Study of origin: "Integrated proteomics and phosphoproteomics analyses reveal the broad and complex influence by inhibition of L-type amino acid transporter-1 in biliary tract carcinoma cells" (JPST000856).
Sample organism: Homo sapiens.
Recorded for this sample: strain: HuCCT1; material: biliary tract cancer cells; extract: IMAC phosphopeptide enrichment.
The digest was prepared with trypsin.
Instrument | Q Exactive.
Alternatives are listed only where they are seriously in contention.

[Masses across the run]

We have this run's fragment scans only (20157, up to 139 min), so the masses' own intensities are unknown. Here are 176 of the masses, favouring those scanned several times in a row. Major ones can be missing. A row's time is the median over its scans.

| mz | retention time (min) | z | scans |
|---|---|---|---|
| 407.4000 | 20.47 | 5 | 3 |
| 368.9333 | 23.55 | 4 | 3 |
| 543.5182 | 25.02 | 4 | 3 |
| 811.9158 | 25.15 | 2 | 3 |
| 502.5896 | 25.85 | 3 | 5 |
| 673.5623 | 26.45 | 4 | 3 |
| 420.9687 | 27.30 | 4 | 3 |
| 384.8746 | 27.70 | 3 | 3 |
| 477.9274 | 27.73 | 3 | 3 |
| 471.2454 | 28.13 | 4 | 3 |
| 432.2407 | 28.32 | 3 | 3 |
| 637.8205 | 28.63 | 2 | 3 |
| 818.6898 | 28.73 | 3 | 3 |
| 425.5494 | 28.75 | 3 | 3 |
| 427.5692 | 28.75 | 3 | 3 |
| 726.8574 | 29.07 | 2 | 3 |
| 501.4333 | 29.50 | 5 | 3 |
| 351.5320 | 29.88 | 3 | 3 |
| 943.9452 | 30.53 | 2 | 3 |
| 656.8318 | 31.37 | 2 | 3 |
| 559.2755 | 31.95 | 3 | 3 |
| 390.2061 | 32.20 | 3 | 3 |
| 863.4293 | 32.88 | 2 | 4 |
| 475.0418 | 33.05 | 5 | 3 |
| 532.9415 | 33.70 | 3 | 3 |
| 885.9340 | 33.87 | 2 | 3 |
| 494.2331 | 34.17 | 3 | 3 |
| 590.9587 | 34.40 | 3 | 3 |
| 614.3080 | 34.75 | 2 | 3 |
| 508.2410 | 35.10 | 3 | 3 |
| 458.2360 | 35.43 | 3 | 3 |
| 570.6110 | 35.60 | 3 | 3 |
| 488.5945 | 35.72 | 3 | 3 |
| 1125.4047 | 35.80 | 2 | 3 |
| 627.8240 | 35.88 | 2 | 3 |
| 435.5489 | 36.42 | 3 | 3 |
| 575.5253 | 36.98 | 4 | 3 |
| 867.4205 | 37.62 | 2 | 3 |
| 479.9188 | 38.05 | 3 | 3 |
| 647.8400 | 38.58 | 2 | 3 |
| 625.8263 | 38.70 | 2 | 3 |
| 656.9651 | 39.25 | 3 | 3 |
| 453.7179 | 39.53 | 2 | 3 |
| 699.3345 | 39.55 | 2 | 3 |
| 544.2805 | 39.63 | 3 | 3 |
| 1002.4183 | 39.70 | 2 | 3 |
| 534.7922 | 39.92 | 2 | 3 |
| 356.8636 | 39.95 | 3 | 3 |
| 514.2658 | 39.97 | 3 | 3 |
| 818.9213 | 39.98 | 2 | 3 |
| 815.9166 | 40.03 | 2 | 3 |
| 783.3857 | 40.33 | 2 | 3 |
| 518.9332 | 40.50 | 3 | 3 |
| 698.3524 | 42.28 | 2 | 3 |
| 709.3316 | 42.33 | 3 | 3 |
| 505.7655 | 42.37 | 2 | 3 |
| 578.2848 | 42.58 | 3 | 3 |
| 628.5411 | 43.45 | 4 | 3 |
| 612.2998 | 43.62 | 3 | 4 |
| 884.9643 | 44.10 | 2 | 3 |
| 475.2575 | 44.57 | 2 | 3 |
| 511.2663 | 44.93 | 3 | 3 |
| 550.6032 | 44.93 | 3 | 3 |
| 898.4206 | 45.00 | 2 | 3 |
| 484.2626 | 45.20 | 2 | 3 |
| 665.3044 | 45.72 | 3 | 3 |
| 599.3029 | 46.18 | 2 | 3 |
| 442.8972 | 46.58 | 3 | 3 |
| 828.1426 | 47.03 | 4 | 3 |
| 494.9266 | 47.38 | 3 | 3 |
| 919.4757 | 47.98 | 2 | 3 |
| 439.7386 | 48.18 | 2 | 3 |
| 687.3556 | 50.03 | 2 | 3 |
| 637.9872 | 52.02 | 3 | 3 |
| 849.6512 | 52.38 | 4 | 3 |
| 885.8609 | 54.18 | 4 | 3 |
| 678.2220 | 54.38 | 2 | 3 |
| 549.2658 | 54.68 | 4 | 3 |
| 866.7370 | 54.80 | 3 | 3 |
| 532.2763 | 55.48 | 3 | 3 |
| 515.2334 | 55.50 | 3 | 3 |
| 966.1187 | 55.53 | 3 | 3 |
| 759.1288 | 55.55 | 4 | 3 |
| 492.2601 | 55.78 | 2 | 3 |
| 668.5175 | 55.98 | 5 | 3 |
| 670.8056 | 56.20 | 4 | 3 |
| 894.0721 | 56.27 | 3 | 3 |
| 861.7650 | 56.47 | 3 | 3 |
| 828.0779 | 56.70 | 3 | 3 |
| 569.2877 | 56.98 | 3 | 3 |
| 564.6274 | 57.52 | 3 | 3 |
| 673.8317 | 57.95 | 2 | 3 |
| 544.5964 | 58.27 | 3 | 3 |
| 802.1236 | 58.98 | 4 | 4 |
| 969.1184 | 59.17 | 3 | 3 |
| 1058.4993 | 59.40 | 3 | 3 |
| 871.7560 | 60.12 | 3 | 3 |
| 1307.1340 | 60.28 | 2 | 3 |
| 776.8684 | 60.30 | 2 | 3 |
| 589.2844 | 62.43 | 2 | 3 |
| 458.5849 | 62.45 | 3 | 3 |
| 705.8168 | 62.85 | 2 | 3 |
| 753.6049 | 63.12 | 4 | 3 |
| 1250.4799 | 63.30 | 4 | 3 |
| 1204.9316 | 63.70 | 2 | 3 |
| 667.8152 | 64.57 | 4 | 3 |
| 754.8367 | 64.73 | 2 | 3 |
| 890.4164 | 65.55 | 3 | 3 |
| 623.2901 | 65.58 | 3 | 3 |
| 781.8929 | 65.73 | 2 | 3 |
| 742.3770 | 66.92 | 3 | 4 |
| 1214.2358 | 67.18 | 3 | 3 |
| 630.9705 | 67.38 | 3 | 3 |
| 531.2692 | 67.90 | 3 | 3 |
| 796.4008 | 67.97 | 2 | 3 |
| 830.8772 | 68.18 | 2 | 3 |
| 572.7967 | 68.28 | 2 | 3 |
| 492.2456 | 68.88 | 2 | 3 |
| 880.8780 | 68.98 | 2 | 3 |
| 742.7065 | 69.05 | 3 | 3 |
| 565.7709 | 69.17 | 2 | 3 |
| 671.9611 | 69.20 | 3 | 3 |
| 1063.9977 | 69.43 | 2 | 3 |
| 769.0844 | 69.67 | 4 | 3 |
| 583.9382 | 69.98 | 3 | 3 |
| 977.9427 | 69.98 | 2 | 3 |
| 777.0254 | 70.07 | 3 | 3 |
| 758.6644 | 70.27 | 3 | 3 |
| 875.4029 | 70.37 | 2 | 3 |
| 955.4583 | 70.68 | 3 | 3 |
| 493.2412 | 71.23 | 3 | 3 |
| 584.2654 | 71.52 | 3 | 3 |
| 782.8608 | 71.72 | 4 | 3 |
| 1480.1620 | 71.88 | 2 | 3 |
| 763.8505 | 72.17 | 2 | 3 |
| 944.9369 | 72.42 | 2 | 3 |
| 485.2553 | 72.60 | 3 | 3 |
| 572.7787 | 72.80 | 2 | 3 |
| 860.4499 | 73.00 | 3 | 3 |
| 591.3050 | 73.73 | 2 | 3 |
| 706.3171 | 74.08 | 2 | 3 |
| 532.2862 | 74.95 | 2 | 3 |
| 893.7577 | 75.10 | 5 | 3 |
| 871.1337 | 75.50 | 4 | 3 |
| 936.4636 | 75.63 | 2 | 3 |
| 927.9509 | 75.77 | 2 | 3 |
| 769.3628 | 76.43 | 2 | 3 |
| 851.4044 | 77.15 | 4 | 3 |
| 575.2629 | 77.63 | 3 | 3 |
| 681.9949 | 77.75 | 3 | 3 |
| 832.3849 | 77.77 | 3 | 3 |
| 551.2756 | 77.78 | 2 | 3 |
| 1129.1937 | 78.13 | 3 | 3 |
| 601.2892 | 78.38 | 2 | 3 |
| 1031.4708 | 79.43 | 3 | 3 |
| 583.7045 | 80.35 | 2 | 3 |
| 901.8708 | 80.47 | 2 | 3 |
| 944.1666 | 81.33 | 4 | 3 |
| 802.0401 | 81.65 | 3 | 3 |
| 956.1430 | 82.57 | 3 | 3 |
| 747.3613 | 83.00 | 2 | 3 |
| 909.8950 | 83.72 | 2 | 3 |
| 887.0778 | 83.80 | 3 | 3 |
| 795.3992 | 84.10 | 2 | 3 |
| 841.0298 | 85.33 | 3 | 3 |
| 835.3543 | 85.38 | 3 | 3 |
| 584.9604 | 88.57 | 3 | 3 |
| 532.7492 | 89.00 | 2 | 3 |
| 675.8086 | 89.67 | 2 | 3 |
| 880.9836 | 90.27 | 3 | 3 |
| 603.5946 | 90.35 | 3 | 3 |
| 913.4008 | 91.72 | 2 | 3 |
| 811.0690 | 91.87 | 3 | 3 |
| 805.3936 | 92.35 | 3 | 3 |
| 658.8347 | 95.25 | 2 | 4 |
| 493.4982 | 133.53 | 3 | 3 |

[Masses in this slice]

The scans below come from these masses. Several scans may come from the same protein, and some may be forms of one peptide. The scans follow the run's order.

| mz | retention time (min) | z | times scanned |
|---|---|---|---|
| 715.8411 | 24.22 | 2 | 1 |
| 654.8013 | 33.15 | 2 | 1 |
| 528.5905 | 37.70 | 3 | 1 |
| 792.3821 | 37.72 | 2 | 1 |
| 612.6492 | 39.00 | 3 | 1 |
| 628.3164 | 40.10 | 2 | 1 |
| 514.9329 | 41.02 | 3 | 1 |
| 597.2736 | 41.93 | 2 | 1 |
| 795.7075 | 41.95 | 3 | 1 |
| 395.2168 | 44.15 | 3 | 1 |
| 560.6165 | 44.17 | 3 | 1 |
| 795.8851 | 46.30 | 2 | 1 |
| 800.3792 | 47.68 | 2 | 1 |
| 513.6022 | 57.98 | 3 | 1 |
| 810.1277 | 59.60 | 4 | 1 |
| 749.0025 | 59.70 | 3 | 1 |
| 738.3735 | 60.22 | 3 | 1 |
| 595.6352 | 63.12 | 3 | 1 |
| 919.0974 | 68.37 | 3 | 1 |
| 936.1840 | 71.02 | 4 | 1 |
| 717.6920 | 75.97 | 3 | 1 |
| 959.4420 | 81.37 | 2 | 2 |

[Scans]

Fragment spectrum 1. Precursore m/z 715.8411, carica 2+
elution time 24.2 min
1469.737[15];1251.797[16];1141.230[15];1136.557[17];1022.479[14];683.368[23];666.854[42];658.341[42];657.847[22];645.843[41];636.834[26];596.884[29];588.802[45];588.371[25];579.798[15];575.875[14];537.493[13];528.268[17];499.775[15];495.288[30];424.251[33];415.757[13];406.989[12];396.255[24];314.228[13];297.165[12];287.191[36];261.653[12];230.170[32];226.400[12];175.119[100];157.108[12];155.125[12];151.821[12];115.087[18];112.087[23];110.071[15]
Fragment matches:
  110.071 imm(H)
  112.087 imm(R-NH3)
  157.108 y1-H2O
  175.119 y1
  230.170 intact tag
  287.191 b1
  396.255 a2
  424.251 b2
  495.288 b3
  579.798 b9-H3PO4++
  666.854 prec-H3PO4++
  683.368 b5
Call: [TMT6plex]-GHASTSS[Phospho]YRR
Certainty: toss-up
Other candidates: [TMT6plex]-GHASTS[Phospho]SYRR (long shot); [TMT6plex]-GHAS[Phospho]TSSYRR (long shot); [TMT6plex]-GHAST[Phospho]SSYRR (long shot)
Positional isomers that this scan does not fully resolve.
Source protein: Collagen alpha-1(XVII) chain (COL17A1, Q9UMD9)

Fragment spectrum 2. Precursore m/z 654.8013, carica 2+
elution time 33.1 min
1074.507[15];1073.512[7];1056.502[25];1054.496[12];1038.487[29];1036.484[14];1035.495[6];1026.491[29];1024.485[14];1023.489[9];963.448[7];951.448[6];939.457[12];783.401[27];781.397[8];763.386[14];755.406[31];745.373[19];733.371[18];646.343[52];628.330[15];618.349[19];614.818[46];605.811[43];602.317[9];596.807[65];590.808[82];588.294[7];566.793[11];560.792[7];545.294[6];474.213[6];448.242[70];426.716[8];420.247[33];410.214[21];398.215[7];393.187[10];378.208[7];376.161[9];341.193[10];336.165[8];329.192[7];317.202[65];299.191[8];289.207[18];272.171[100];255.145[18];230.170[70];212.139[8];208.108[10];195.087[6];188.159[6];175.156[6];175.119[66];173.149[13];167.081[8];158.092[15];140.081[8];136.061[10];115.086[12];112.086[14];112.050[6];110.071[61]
Fragment matches:
  110.071 imm(H)
  112.086 imm(R-NH3)
  158.092 y1-NH3
  175.119 y1
  230.170 intact tag
  255.145 y2-NH3
  272.171 y2
  289.207 a1
  317.202 b1
  336.165 int. PTH
  341.193 y3-H3PO4
  420.247 a2
  426.716 b6-H2O++
  448.242 b2
  545.294 b3
  605.811 prec-H3PO4++
  618.349 a4
  628.330 b4-H2O
  646.343 b4
  755.406 a5
  763.386 y7-H3PO4
  783.401 b5
  939.457 b7-H3PO4
Call: [TMT6plex]-SMPTHSS[Phospho]PR
Certainty: very likely
Other candidates: [TMT6plex]-SMPTHS[Phospho]SPR (long shot)
Positional isomers that this scan does not fully resolve.
Source protein: CLIP-associating protein 2 (CLASP2, O75122)

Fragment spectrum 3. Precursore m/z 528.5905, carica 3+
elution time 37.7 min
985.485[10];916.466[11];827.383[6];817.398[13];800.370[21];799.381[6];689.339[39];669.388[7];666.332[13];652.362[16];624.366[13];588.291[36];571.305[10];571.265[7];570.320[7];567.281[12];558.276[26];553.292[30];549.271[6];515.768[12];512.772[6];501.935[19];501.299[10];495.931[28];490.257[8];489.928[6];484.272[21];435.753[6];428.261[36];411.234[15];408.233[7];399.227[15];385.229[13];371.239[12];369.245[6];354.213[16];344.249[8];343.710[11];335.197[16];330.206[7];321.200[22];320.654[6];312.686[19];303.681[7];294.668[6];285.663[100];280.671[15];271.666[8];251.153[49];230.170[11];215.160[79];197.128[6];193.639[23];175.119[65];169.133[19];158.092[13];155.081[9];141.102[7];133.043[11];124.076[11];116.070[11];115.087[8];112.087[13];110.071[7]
Fragment matches:
  112.087 imm(R-NH3)
  133.043 imm(C(cam))
  155.081 int. GP
  158.092 y1-NH3
  169.133 int. PV-CO
  175.119 y1
  193.639 b1++
  197.128 int. PV
  230.170 intact tag
  251.153 b2++
  285.663 b3-H3PO4++
  335.197 b4-H3PO4++
  354.213 y3-NH3
  371.239 y3
  399.227 b5-H3PO4++
  411.234 y4-NH3
  428.261 y4
  484.272 b2-NH3
  495.931 prec-H3PO4+++
  501.299 b2
  558.276 b8-H3PO4++
  570.320 b3-H3PO4
  571.265 y5-NH3
  588.291 y5
  669.388 b4-H3PO4
  689.339 y6
  799.381 y7-H2O
  800.370 y7-NH3
  817.398 y7
  916.466 y8
  985.485 y9-H3PO4
Call: [TMT6plex]-RDS[Phospho]VQTC[Carbamidomethyl]GPVR
Certainty: near certain
Source protein: Tumor necrosis factor receptor superfamily member 19 (TNFRSF19, Q9NS68)

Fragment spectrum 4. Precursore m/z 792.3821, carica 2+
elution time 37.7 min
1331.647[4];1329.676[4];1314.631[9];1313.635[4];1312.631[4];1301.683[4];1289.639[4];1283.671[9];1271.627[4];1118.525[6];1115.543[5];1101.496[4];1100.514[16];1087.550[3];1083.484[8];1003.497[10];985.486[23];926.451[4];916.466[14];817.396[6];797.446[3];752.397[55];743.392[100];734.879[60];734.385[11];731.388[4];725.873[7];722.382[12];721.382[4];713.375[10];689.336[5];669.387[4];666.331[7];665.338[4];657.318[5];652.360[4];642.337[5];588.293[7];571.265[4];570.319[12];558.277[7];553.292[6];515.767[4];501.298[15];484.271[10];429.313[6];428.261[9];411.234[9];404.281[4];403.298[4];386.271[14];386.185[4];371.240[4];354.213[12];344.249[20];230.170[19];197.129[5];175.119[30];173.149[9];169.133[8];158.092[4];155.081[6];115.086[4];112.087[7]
The same neutral mass as scan 3, at another charge and at about the same time. The peaks in common include that scan's b2, y1, y3, y4, y5, y6, y7 and y8.
Fragment matches:
  112.087 imm(R-NH3)
  155.081 int. GP
  158.092 y1-NH3
  169.133 int. PV-CO
  175.119 y1
  197.129 int. PV
  230.170 intact tag
  354.213 y3-NH3
  371.240 y3
  386.271 b1
  411.234 y4-NH3
  428.261 y4
  484.271 b2-NH3
  501.298 b2
  558.277 b8-H3PO4++
  570.319 b3-H3PO4
  571.265 y5-NH3
  588.293 y5
  669.387 b4-H3PO4
  689.336 y6
  743.392 prec-H3PO4++
  797.446 b5-H3PO4
  817.396 y7
  916.466 y8
  985.486 y9-H3PO4
  1100.514 y10-H3PO4
  1115.543 b8-H3PO4
Call: [TMT6plex]-RDS[Phospho]VQTC[Carbamidomethyl]GPVR
Certainty: near certain
Source protein: Tumor necrosis factor receptor superfamily member 19 (TNFRSF19, Q9NS68)

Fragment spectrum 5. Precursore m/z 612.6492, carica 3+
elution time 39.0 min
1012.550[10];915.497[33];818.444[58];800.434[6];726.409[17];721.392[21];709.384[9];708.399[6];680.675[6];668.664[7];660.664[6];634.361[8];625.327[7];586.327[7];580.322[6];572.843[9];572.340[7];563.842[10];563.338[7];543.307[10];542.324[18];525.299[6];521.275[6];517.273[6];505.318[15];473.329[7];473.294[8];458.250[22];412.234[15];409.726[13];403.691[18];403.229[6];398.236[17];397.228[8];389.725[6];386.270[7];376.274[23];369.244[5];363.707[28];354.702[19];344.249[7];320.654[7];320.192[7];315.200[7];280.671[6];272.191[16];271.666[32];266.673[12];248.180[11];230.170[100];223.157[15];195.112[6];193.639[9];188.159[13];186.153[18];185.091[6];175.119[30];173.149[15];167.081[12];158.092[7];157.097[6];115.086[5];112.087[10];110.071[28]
Fragment matches:
  112.087 imm(R-NH3)
  157.097 int. PS-CO
  167.081 int. PS-H2O
  185.091 int. PS
  193.639 b1++
  195.112 int. PP
  230.170 intact tag
  271.666 b3-H3PO4++
  320.192 b4-H3PO4++
  320.654 b3++
  363.707 b5-H3PO4++
  376.274 y1
  386.270 b1
  403.691 b5-H2O++
  409.726 y5++
  412.234 b6-H3PO4++
  458.250 y6++
  505.318 y2
  542.324 b3-H3PO4
  634.361 y3
  721.392 y4
  726.409 b5-H3PO4
  800.434 y5-H2O
  818.444 y5
  915.497 y6
  1012.550 y7
Call: [TMT6plex]-RSS[Phospho]PSPPPSEEK[TMT6plex]
Certainty: very likely
Other candidates: [TMT6plex]-RS[Phospho]SPSPPPSEEK[TMT6plex] (long shot)
Positional isomers that this scan does not fully resolve.
Source protein: Sorting nexin-11 (SNX11, Q9Y5W9)

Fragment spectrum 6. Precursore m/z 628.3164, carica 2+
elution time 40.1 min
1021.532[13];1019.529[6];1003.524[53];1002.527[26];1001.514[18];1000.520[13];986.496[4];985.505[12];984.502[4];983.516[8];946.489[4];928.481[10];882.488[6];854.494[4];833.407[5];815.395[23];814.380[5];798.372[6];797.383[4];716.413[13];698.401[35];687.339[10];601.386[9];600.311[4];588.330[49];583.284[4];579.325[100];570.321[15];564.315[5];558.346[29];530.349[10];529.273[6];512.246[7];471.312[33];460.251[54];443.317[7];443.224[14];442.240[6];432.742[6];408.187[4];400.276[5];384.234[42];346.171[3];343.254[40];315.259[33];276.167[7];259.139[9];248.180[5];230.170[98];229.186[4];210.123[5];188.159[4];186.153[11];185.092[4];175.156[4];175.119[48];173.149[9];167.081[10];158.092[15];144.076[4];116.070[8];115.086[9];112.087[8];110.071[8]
Fragment matches:
  112.087 imm(R-NH3)
  158.092 y1-NH3
  167.081 int. PS-H2O
  175.119 y1
  185.092 int. PS
  230.170 intact tag
  259.139 y2-NH3
  276.167 y2
  315.259 a1
  343.254 b1
  346.171 y3-NH3
  442.240 y4-H2O
  443.224 y4-NH3
  443.317 a2
  460.251 y4
  471.312 b2
  529.273 y5-H3PO4
  530.349 a3
  558.346 b3
  579.325 prec-H3PO4++
  600.311 y6-H3PO4
  687.339 y7-H3PO4
  698.401 b5-H3PO4
  815.395 y8-H3PO4
  882.488 b7-H3PO4
Call: [TMT6plex]-LQSAS[Phospho]PSTR
Certainty: near certain
Source protein: Collagen alpha-1(XVII) chain (COL17A1, Q9UMD9)

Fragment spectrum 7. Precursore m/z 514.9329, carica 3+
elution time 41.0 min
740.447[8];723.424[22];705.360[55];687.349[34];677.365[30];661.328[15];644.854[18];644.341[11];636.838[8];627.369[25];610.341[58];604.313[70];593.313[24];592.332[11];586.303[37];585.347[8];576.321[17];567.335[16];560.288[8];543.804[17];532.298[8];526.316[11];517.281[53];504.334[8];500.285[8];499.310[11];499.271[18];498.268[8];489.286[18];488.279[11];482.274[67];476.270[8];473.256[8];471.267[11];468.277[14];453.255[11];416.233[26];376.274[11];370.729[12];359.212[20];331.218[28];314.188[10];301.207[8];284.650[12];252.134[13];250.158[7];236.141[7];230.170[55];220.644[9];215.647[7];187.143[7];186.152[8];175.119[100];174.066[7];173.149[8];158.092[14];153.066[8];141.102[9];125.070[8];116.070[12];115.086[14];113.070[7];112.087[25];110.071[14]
Fragment matches:
  112.087 imm(R-NH3)
  158.092 y1-NH3
  175.119 y1
  215.647 y3++
  230.170 intact tag
  250.158 y4-H3PO4++
  331.218 y2
  359.212 b1
  370.729 y6-H3PO4++
  416.233 b2
  482.274 prec-H3PO4+++
  489.286 a3
  499.271 b3-H2O
  499.310 y4-H3PO4
  517.281 b3
  543.804 y10-H3PO4++
  576.321 a4
  586.303 b4-H2O
  604.313 b4
  627.369 y5-H3PO4
  677.365 a5
  687.349 b5-H2O
  705.360 b5
  740.447 y6-H3PO4
Call: [TMT6plex]-EGTSTLQS[Phospho]VRR
Certainty: near certain
Source protein: Sorting nexin-11 (SNX11, Q9Y5W9)

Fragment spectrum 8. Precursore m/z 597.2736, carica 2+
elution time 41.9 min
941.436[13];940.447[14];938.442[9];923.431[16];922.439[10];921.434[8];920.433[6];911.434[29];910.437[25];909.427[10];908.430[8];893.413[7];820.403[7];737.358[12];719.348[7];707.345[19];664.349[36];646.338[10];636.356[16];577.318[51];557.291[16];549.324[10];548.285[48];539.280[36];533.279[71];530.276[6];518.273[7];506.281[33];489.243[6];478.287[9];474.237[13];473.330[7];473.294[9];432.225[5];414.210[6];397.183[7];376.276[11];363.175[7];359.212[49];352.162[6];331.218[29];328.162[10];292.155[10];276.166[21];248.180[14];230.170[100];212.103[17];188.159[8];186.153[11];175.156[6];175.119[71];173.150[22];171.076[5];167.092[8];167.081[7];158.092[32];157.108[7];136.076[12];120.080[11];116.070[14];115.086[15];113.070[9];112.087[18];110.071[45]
Fragment matches:
  112.087 imm(R-NH3)
  120.080 imm(F)
  157.108 y1-H2O
  158.092 y1-NH3
  175.119 y1
  230.170 intact tag
  276.166 y2
  331.218 a1
  359.212 b1
  478.287 a2
  506.281 b2
  548.285 prec-H3PO4++
  549.324 a3
  577.318 b3
  636.356 a4
  646.338 b4-H2O
  664.349 b4
  737.358 y7-H3PO4
  820.403 b6-H3PO4
Call: [TMT6plex]-EFASSS[Phospho]TR
Certainty: likely
Other candidates: [TMT6plex]-EFASS[Phospho]STR (long shot)
Positional isomers that this scan does not fully resolve.
Source protein: Collagen alpha-1(XVII) chain (COL17A1, Q9UMD9)

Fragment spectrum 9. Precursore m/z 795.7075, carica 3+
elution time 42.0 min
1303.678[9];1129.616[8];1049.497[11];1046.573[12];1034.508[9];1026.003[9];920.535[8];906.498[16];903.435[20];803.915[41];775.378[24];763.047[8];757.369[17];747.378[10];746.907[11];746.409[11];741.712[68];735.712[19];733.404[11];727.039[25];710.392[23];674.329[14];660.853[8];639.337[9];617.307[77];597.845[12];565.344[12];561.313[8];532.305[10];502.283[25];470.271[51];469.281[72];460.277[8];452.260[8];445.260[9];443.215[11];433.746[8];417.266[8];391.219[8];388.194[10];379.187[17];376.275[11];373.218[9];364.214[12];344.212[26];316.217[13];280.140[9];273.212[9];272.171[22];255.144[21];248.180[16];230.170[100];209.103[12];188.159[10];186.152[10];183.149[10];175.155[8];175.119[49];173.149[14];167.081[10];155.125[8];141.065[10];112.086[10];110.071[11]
Fragment matches:
  112.086 imm(R-NH3)
  175.119 y1
  230.170 intact tag
  255.144 y2-NH3
  272.171 y2
  316.217 a1
  344.212 b1
  364.214 y6++
  373.218 y3
  417.266 a2
  445.260 b2
  452.260 y4-H2O
  460.277 y8-H2O++
  469.281 y8++
  470.271 y4
  502.283 b3
  532.305 y10-H2O++
  565.344 int. PLTRP
  617.307 b4
  674.329 b5
  710.392 y6-NH3
  757.369 b6-H3PO4
  763.047 prec-H3PO4+++
  920.535 y8-NH3
Call: [TMT6plex]-NTGN[Deamidated]GT[Phospho]QSSM[Oxidation]GSPLTRPTPR
Certainty: very likely
Source protein: CLIP-associating protein 2 (CLASP2, O75122)

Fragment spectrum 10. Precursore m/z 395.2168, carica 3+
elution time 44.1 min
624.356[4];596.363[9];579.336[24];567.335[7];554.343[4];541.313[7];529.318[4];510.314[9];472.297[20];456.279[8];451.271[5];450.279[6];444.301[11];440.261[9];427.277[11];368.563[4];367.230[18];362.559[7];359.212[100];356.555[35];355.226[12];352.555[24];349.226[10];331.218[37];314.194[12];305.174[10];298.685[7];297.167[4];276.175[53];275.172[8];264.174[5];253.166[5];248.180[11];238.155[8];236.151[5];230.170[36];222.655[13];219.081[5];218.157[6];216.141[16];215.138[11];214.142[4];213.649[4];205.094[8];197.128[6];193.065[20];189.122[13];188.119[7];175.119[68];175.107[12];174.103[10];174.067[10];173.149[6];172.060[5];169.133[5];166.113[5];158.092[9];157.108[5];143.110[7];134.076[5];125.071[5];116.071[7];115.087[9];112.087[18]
Fragment matches:
  112.087 imm(R-NH3)
  157.108 y1-H2O
  158.092 y1-NH3
  166.113 y2++
  175.119 y1
  214.142 y3-NH3++
  222.655 y3++
  230.170 intact tag
  264.174 y4-H3PO4++
  314.194 y2-NH3
  331.218 y2
  359.212 b1
  362.559 prec-H3PO4+++
  427.277 y3-NH3
  444.301 y3
  456.279 b6-H3PO4++
  472.297 b2
  541.313 b3-H2O
Call: [TMT6plex]-ELST[Phospho]LRR
Certainty: likely
Other candidates: [TMT6plex]-ELS[Phospho]TLRR (long shot)
Positional isomers that this scan does not fully resolve.
Source protein: Spectrin alpha chain, non-erythrocytic 1 (SPTAN1, Q13813)

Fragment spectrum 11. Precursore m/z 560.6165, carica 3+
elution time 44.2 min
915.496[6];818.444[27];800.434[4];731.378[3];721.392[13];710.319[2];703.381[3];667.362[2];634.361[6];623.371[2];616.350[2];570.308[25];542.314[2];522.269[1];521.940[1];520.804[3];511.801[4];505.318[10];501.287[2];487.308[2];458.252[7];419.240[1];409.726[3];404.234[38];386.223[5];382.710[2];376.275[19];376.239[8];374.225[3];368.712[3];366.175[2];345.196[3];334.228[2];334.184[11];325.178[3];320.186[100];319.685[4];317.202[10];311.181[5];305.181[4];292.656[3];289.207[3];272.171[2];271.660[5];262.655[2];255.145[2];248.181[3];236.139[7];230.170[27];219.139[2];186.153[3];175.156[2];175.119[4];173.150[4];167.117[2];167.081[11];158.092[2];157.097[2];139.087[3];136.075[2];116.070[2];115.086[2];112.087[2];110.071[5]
Compared with scan 5, this peptide measures about 156.10 Da lighter. Shared peaks include that scan's y1, y2, y3, y4, y5, y5++, y6 and y6++.
Fragment matches:
  230.170 intact tag
  289.207 a1
  317.202 b1
  376.239 a2
  376.275 y1
  386.223 b2-H2O
  404.234 b2
  409.726 y5++
  458.252 y6++
  487.308 y2-H2O
  501.287 b3
  505.318 y2
  570.308 b4-H3PO4
  616.350 y3-H2O
  634.361 y3
  667.362 b5-H3PO4
  703.381 y4-H2O
  721.392 y4
  800.434 y5-H2O
  818.444 y5
  915.496 y6
Call: [TMT6plex]-SSPS[Phospho]PPPSEEK[TMT6plex]
Certainty: near certain
Source protein: Sorting nexin-11 (SNX11, Q9Y5W9)

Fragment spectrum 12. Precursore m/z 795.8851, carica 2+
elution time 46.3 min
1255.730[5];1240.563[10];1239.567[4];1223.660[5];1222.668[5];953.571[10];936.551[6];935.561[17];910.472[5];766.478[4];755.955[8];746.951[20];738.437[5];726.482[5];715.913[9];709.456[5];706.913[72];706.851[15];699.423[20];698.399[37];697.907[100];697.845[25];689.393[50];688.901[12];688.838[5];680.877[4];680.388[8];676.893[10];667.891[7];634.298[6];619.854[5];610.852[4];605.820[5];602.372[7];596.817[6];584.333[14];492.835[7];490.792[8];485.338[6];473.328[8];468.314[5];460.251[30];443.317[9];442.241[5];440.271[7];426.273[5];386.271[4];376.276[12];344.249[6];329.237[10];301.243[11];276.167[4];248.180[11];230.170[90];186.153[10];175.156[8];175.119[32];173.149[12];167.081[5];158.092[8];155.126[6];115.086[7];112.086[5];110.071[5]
Fragment matches:
  112.086 imm(R-NH3)
  158.092 y1-NH3
  175.119 y1
  230.170 intact tag
  276.167 y2
  301.243 a1
  329.237 b1
  442.241 y4-H3PO4
  468.314 b2-NH3
  485.338 b2
  709.456 b4-NH3
  726.482 b4
  953.571 b7-H3PO4
Call: [TMT6plex]-VRLQSAS[Phospho]PS[Phospho]TR
Certainty: toss-up
Other candidates: [TMT6plex]-VRLQS[Phospho]AS[Phospho]PSTR (long shot); [TMT6plex]-VRLQS[Phospho]ASPS[Phospho]TR (long shot)
Positional isomers that this scan does not fully resolve.
Source protein: Collagen alpha-1(XVII) chain (COL17A1, Q9UMD9)

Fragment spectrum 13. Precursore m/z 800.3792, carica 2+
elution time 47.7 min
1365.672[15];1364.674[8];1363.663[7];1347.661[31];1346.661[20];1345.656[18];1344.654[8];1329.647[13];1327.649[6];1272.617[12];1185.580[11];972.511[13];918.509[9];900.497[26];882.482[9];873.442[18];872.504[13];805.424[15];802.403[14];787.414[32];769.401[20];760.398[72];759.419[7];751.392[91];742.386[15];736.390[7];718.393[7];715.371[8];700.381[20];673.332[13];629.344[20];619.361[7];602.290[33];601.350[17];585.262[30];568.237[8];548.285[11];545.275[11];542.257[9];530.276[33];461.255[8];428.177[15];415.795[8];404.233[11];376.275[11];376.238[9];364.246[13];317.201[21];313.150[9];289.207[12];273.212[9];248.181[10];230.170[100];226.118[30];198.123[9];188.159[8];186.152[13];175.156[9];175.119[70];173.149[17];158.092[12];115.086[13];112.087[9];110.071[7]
Fragment matches:
  112.087 imm(R-NH3)
  158.092 y1-NH3
  175.119 y1
  198.123 int. PQ-CO
  226.118 int. PQ
  230.170 intact tag
  289.207 a1
  313.150 int. PQS
  317.201 b1
  376.238 a2
  404.233 b2
  428.177 int. PQSD
  461.255 b3
  530.276 b4-H3PO4
  585.262 y5-NH3
  602.290 y5
  629.344 b5-H3PO4
  700.381 b6-H3PO4
  715.371 y6
  751.392 prec-H3PO4++
  787.414 b7-H3PO4
  802.403 y7
  873.442 y8
  900.497 b8-H3PO4
  972.511 y9
  1185.580 y12-H3PO4
Call: [TMT6plex]-SSGS[Phospho]VASLPQSDR
Certainty: near certain
Source protein: CLIP-associating protein 2 (CLASP2, O75122)

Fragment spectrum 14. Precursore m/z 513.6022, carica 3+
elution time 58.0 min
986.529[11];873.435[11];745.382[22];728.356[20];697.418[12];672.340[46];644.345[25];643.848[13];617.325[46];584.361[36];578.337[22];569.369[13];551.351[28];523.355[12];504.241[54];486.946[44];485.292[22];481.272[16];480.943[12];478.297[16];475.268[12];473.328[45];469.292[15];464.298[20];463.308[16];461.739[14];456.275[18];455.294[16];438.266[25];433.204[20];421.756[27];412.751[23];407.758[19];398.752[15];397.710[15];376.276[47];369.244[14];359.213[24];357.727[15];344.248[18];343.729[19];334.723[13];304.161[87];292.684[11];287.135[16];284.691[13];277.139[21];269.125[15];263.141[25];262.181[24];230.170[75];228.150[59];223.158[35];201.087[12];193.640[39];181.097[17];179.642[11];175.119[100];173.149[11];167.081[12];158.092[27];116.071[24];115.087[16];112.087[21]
Fragment matches:
  112.087 imm(R-NH3)
  158.092 y1-NH3
  175.119 y1
  193.640 b1++
  228.150 b2-H3PO4++
  230.170 intact tag
  277.139 b2++
  284.691 b3-H3PO4++
  287.135 y2-NH3
  304.161 y2
  397.710 b4++
  412.751 b5-H3PO4++
  433.204 y3
  455.294 b2-H3PO4
  461.739 b5++
  469.292 b6-H3PO4++
  480.943 prec-H3PO4+++
  504.241 y4
  617.325 y5
  728.356 y6-NH3
  745.382 y6
  873.435 y7
  986.529 y8
Call: [TMT6plex]-RS[Phospho]LQQLAEER
Certainty: near certain
Source protein: Spectrin alpha chain, non-erythrocytic 1 (SPTAN1, Q13813)

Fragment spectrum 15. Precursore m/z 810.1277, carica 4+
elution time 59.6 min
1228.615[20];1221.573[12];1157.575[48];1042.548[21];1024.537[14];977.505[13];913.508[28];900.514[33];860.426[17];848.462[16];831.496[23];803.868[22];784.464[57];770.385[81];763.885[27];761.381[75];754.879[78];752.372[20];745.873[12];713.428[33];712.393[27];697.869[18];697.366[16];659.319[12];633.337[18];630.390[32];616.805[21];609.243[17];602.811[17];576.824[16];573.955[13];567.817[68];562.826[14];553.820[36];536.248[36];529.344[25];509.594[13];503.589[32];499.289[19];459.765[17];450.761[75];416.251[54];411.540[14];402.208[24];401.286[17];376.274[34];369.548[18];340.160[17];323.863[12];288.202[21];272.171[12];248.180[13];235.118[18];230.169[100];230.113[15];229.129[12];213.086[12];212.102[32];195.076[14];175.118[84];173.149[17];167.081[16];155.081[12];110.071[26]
Fragment matches:
  110.071 imm(H)
  175.118 y1
  212.102 int. PN
  213.086 int. DP
  230.113 int. TQ
  230.169 intact tag
  235.118 int. PH
  288.202 y2
  340.160 int. PNQ
  401.286 y3
  411.540 b6+++
  416.251 b3++
  450.761 b4-H3PO4++
  499.289 b5-H3PO4++
  529.344 y4
  536.248 b9+++
  567.817 b6-H3PO4++
  609.243 int. PHMQD
  616.805 b6++
  630.390 y5
  633.337 b7-H3PO4++
  697.366 b8-H3PO4++
  697.869 b8-H3PO4++ isotope
  713.428 y6-CH4SO
  754.879 b9-H3PO4++
  784.464 y7-CH4SO
  803.868 b9++
  831.496 b3
  848.462 y7
  860.426 b11-H3PO4++
  900.514 b4-H3PO4
  913.508 y8-CH4SO
  977.505 y8
  1042.548 y9-CH4SO
  1157.575 y10-CH4SO
  1221.573 y10
  1228.615 y11-CH4SO
Call: [TMT6plex]-EK[TMT6plex]DS[Phospho]PHMQDPNQADEEAM[Oxidation]TQIIR
Certainty: near certain
Source protein: Nuclear transcription factor Y subunit alpha (NFYA, P23511)

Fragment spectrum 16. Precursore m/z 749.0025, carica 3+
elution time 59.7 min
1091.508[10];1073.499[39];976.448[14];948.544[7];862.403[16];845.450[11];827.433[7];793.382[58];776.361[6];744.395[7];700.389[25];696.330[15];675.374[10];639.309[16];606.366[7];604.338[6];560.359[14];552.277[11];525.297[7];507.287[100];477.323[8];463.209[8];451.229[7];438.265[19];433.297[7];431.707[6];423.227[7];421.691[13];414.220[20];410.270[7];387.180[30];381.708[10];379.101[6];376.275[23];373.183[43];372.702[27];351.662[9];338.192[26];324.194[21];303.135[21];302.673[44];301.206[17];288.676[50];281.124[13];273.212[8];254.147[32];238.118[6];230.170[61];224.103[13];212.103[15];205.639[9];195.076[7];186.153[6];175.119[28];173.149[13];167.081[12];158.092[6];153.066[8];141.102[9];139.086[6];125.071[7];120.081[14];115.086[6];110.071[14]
Fragment matches:
  110.071 imm(H)
  120.081 imm(F)
  158.092 y1-NH3
  175.119 y1
  212.103 int. PN
  230.170 intact tag
  254.147 b3-H3PO4++
  273.212 a1
  301.206 b1
  302.673 b4-H3PO4++
  303.135 b3++
  338.192 b5-H3PO4++
  351.662 b4++
  379.101 int. PNS[Phospho]
  381.708 b6-H3PO4++
  387.180 b5++
  410.270 a2
  421.691 b6-H2O++
  431.707 y8-H3PO4++
  438.265 b2
  451.229 y3
  507.287 b3-H3PO4
  552.277 y4
  604.338 b4-H3PO4
  639.309 y5
  675.374 b5-H3PO4
  696.330 y6
  776.361 y7-NH3
  793.382 y7
  862.403 y8-H3PO4
  976.448 y9-H3PO4
  1073.499 y10-H3PO4
Call: [TMT6plex]-AHS[Phospho]PASTLPNS[Phospho]PGSTFER
Certainty: near certain
Source protein: Collagen alpha-1(XVII) chain (COL17A1, Q9UMD9)

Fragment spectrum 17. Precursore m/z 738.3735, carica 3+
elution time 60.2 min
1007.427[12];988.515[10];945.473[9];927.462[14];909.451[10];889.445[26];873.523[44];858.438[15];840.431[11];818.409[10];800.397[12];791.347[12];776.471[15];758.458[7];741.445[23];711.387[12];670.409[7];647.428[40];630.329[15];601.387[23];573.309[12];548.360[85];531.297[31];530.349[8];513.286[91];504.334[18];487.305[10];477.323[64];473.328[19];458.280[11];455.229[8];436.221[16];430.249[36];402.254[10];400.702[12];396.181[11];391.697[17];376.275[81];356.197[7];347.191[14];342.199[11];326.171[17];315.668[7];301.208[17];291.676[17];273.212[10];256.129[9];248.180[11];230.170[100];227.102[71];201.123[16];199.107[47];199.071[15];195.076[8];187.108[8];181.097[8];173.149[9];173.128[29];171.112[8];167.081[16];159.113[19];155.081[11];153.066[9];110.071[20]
Fragment matches:
  159.113 int. SV-CO
  171.112 int. VA
  181.097 int. TP-H2O
  187.108 int. SV
  199.107 int. TP
  227.102 int. EP
  230.170 intact tag
  273.212 a1
  301.208 b1
  326.171 int. PEV
  376.275 y1
  402.254 a2
  430.249 b2
  477.323 y2
  513.286 b3-H2O
  530.349 y3-H2O
  531.297 b3
  548.360 y3
  647.428 y4
  711.387 b5-H2O
  758.458 y5-H2O
  776.471 y5
  840.431 b6-H2O
  858.438 b6
  873.523 y6
  927.462 b7-H2O
  945.473 b7
Call: [TMT6plex]-AETPTESVS[Phospho]EPEVATK[TMT6plex]
Certainty: toss-up
Other candidates: [TMT6plex]-AETPT[Phospho]ESVSEPEVATK[TMT6plex] (long shot); [TMT6plex]-AET[Phospho]PTESVSEPEVATK[TMT6plex] (long shot); [TMT6plex]-AETPTES[Phospho]VSEPEVATK[TMT6plex] (long shot)
Positional isomers that this scan does not fully resolve.
Source protein: DNA ligase 1 (LIG1, P18858)

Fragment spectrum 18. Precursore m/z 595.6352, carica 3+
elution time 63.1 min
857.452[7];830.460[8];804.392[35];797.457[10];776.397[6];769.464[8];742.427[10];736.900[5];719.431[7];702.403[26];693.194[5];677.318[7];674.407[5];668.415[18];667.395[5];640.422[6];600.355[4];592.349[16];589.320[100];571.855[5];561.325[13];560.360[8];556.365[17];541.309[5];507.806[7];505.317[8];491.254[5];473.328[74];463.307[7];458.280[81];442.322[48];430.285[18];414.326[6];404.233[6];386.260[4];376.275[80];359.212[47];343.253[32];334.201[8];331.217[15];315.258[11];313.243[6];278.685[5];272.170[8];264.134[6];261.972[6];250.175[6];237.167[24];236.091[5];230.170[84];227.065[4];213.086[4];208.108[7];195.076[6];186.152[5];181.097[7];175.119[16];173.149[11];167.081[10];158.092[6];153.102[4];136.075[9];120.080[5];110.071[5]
Fragment matches:
  230.170 intact tag
  237.167 y2++
  278.685 y3-H3PO4++
  331.217 a1
  359.212 b1
  376.275 y1
  430.285 a2
  458.280 b2
  473.328 y2
  556.365 y3-H3PO4
  561.325 a3
  589.320 b3
  674.407 a4
  702.403 b4
  742.427 y5-H3PO4
  830.460 b5
  857.452 y6-H3PO4
Call: [TMT6plex]-EVMLQN[Deamidated]GET[Phospho]PK[TMT6plex]
Certainty: very likely
Other candidates: [TMT6plex]-EVMLQNGET[Phospho]PK[TMT6plex] isolated at M+1 (long shot)
Deamidation and a 13C precursor both add about 1 Da.
Source protein: Chromodomain-helicase-DNA-binding protein 4 (CHD4, Q14839)

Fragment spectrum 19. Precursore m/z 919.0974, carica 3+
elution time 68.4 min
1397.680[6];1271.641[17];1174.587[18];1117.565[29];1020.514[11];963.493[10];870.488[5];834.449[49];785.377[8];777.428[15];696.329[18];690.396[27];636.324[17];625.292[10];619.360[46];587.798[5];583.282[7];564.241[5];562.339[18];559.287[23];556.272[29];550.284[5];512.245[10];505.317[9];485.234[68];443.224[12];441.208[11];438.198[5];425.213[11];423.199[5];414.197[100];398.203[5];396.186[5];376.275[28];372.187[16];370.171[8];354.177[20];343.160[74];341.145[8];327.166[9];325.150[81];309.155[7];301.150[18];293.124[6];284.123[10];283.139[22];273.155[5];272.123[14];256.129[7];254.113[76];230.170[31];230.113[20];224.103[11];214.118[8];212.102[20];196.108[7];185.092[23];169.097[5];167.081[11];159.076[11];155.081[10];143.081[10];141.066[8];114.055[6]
Fragment matches: -
Call: unassigned

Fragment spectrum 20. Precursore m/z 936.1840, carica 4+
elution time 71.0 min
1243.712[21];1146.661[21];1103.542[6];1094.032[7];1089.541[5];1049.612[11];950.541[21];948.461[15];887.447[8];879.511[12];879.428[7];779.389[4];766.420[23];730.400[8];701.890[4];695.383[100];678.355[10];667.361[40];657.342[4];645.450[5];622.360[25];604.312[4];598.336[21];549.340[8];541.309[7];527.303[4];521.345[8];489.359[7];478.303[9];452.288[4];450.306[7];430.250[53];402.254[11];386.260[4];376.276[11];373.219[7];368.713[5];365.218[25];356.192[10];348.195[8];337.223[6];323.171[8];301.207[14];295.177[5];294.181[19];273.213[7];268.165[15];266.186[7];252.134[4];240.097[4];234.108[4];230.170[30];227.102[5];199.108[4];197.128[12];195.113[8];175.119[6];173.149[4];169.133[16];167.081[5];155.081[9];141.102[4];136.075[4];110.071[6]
Fragment matches:
  155.081 int. PG
  169.133 int. PV-CO
  175.119 y1
  195.113 int. PP
  197.128 int. PV
  199.108 int. PT
  227.102 int. EP
  230.170 intact tag
  252.134 int. PGP
  268.165 int. PVA
  273.213 a1
  294.181 int. PPV
  301.207 b1
  323.171 int. APGP
  348.195 y7++
  356.192 y3-NH3
  365.218 int. PPVA
  373.219 y3
  402.254 a2
  430.250 b2
  452.288 int. PVALA
  478.303 int. PPVAL
  527.303 b3
  541.309 y5
  549.340 int. PPVALA
  598.336 b4
  622.360 y13++
  667.361 b5-H3PO4
  678.355 y7-NH3
  695.383 y7
  766.420 y8
  779.389 b11-H3PO4++
  879.511 y9
  950.541 y10
  1049.612 y11
  1146.661 y12
  1243.712 y13
Call: [TMT6plex]-AEPAS[Phospho]PDS[Phospho]PK[TMT6plex]GSS[Phospho]ETETEPPVALAPGPAPTR
Certainty: long shot
Other candidates: [TMT6plex]-AEPAS[Phospho]PDS[Phospho]PK[TMT6plex]GS[Phospho]SETETEPPVALAPGPAPTR (long shot); [TMT6plex]-AEPAS[Phospho]PDS[Phospho]PK[TMT6plex]GSSET[Phospho]ETEPPVALAPGPAPTR (long shot); [TMT6plex]-AEPAS[Phospho]PDS[Phospho]PK[TMT6plex]GSSETET[Phospho]EPPVALAPGPAPTR (long shot)
Positional isomers that this scan does not fully resolve.
Source protein: Steroid hormone receptor ERR1 (ESRRA, P11474)

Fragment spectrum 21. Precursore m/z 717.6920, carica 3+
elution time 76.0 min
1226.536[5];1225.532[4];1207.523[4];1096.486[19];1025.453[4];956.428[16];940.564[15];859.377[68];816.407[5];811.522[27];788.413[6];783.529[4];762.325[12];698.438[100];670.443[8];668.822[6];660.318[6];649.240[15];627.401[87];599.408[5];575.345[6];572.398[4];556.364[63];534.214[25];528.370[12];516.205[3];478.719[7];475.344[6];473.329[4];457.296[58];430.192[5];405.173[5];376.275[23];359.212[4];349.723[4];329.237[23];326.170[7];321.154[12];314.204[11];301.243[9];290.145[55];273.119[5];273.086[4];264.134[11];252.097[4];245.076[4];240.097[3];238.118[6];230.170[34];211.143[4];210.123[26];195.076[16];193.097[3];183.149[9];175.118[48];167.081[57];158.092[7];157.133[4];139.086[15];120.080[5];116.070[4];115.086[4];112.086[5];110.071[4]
Fragment matches:
  112.086 imm(R-NH3)
  158.092 y1-NH3
  175.118 y1
  230.170 intact tag
  238.118 y4++
  528.370 a3
  556.364 b3
  599.408 a4
  627.401 b4
  670.443 a5
  698.438 b5
Call: [TMT6plex]-LVNAAGS[Phospho]GRLQNGQNGER isolated at M+1
Certainty: toss-up
Other candidates: [TMT6plex]-LVNAAGS[Phospho]GRLQN[Deamidated]GQNGER (long shot); [TMT6plex]-LVNAAGS[Phospho]GRLQNGQN[Deamidated]GER (long shot)
Deamidation and a 13C precursor both add about 1 Da.
Source protein: Secretogranin-2 (SCG2, P13521), if the peptide is right

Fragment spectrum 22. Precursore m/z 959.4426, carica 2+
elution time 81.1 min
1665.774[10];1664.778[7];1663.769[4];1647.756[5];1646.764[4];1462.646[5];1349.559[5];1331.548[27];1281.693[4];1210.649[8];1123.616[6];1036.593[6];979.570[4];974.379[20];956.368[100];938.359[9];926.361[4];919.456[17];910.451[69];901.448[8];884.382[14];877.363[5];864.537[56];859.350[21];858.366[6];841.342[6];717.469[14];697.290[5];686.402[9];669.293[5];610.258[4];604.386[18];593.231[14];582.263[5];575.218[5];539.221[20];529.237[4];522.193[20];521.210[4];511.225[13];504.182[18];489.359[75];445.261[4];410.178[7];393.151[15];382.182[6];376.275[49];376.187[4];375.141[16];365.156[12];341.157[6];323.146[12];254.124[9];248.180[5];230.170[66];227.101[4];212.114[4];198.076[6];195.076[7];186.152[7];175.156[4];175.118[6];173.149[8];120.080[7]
Fragment matches: -
Call: no confident match

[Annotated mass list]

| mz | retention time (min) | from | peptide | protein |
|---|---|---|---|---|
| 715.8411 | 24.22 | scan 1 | [TMT6plex]-GHASTSS[Phospho]YRR (site uncertain) | COL17A1 |
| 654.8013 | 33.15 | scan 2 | [TMT6plex]-SMPTHSS[Phospho]PR (site uncertain) | CLASP2 |
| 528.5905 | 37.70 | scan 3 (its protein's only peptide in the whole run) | [TMT6plex]-RDS[Phospho]VQTC[Carbamidomethyl]GPVR | TNFRSF19 (rests on one peptide) |
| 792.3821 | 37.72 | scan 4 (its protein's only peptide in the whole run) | [TMT6plex]-RDS[Phospho]VQTC[Carbamidomethyl]GPVR | TNFRSF19 (rests on one peptide) |
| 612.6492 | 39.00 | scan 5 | [TMT6plex]-RSS[Phospho]PSPPPSEEK[TMT6plex] (site uncertain) | SNX11 |
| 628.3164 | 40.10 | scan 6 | [TMT6plex]-LQSAS[Phospho]PSTR | COL17A1 |
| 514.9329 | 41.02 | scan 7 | [TMT6plex]-EGTSTLQS[Phospho]VRR | SNX11 |
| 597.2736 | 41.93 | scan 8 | [TMT6plex]-EFASSS[Phospho]TR (site uncertain) | COL17A1 |
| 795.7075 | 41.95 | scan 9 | [TMT6plex]-NTGN[Deamidated]GT[Phospho]QSSM[Oxidation]GSPLTRPTPR | CLASP2 |
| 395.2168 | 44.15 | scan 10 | [TMT6plex]-ELST[Phospho]LRR (site uncertain) | SPTAN1 |
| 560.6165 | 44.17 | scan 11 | [TMT6plex]-SSPS[Phospho]PPPSEEK[TMT6plex] | SNX11 |
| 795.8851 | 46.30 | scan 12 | [TMT6plex]-VRLQSAS[Phospho]PS[Phospho]TR (site uncertain) | COL17A1 |
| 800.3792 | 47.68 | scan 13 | [TMT6plex]-SSGS[Phospho]VASLPQSDR | CLASP2 |
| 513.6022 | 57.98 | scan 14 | [TMT6plex]-RS[Phospho]LQQLAEER | SPTAN1 |
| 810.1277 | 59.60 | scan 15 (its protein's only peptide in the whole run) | [TMT6plex]-EK[TMT6plex]DS[Phospho]PHMQDPNQADEEAM[Oxidation]TQIIR | NFYA (rests on one peptide) |
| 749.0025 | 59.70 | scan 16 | [TMT6plex]-AHS[Phospho]PASTLPNS[Phospho]PGSTFER | COL17A1 |
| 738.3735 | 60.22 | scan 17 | [TMT6plex]-AETPTESVS[Phospho]EPEVATK[TMT6plex] (site uncertain) | LIG1 |
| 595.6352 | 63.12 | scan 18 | [TMT6plex]-EVMLQN[Deamidated]GET[Phospho]PK[TMT6plex] | CHD4 |
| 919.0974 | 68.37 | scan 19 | unknown | - |
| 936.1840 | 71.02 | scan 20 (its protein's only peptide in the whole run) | [TMT6plex]-AEPAS[Phospho]PDS[Phospho]PK[TMT6plex]GSS[Phospho]ETETEPPVALAPGPAPTR (site uncertain) | ESRRA (rests on one peptide) |
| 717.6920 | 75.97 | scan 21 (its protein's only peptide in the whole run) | [TMT6plex]-LVNAAGS[Phospho]GRLQNGQNGER isolated at M+1 (uncertain) | SCG2, if the peptide is right (rests on one peptide) |
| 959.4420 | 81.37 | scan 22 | unknown | - |

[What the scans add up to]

- Scans 1, 6, 8, 12 and 16: 5 peptides of Collagen alpha-1(XVII) chain (COL17A1, Q9UMD9). These scans cover residues 73-100, 125-132 and 144-154 of its 1497 residues.
- Scans 2, 9 and 13: 3 peptides of CLIP-associating protein 2 (CLASP2, O75122). These scans cover residues 310-322, 881-900 and 1007-1015 of its 1294 residues.
- Scans 5, 7 and 11: 3 peptides of Sorting nexin-11 (SNX11, Q9Y5W9). These scans cover residues 190-201 and 239-249 of its 270 residues.
- Scans 10 and 14: 2 peptides of Spectrin alpha chain, non-erythrocytic 1 (SPTAN1, Q13813). These scans cover residues 31-37 and 1216-1225 of its 2472 residues.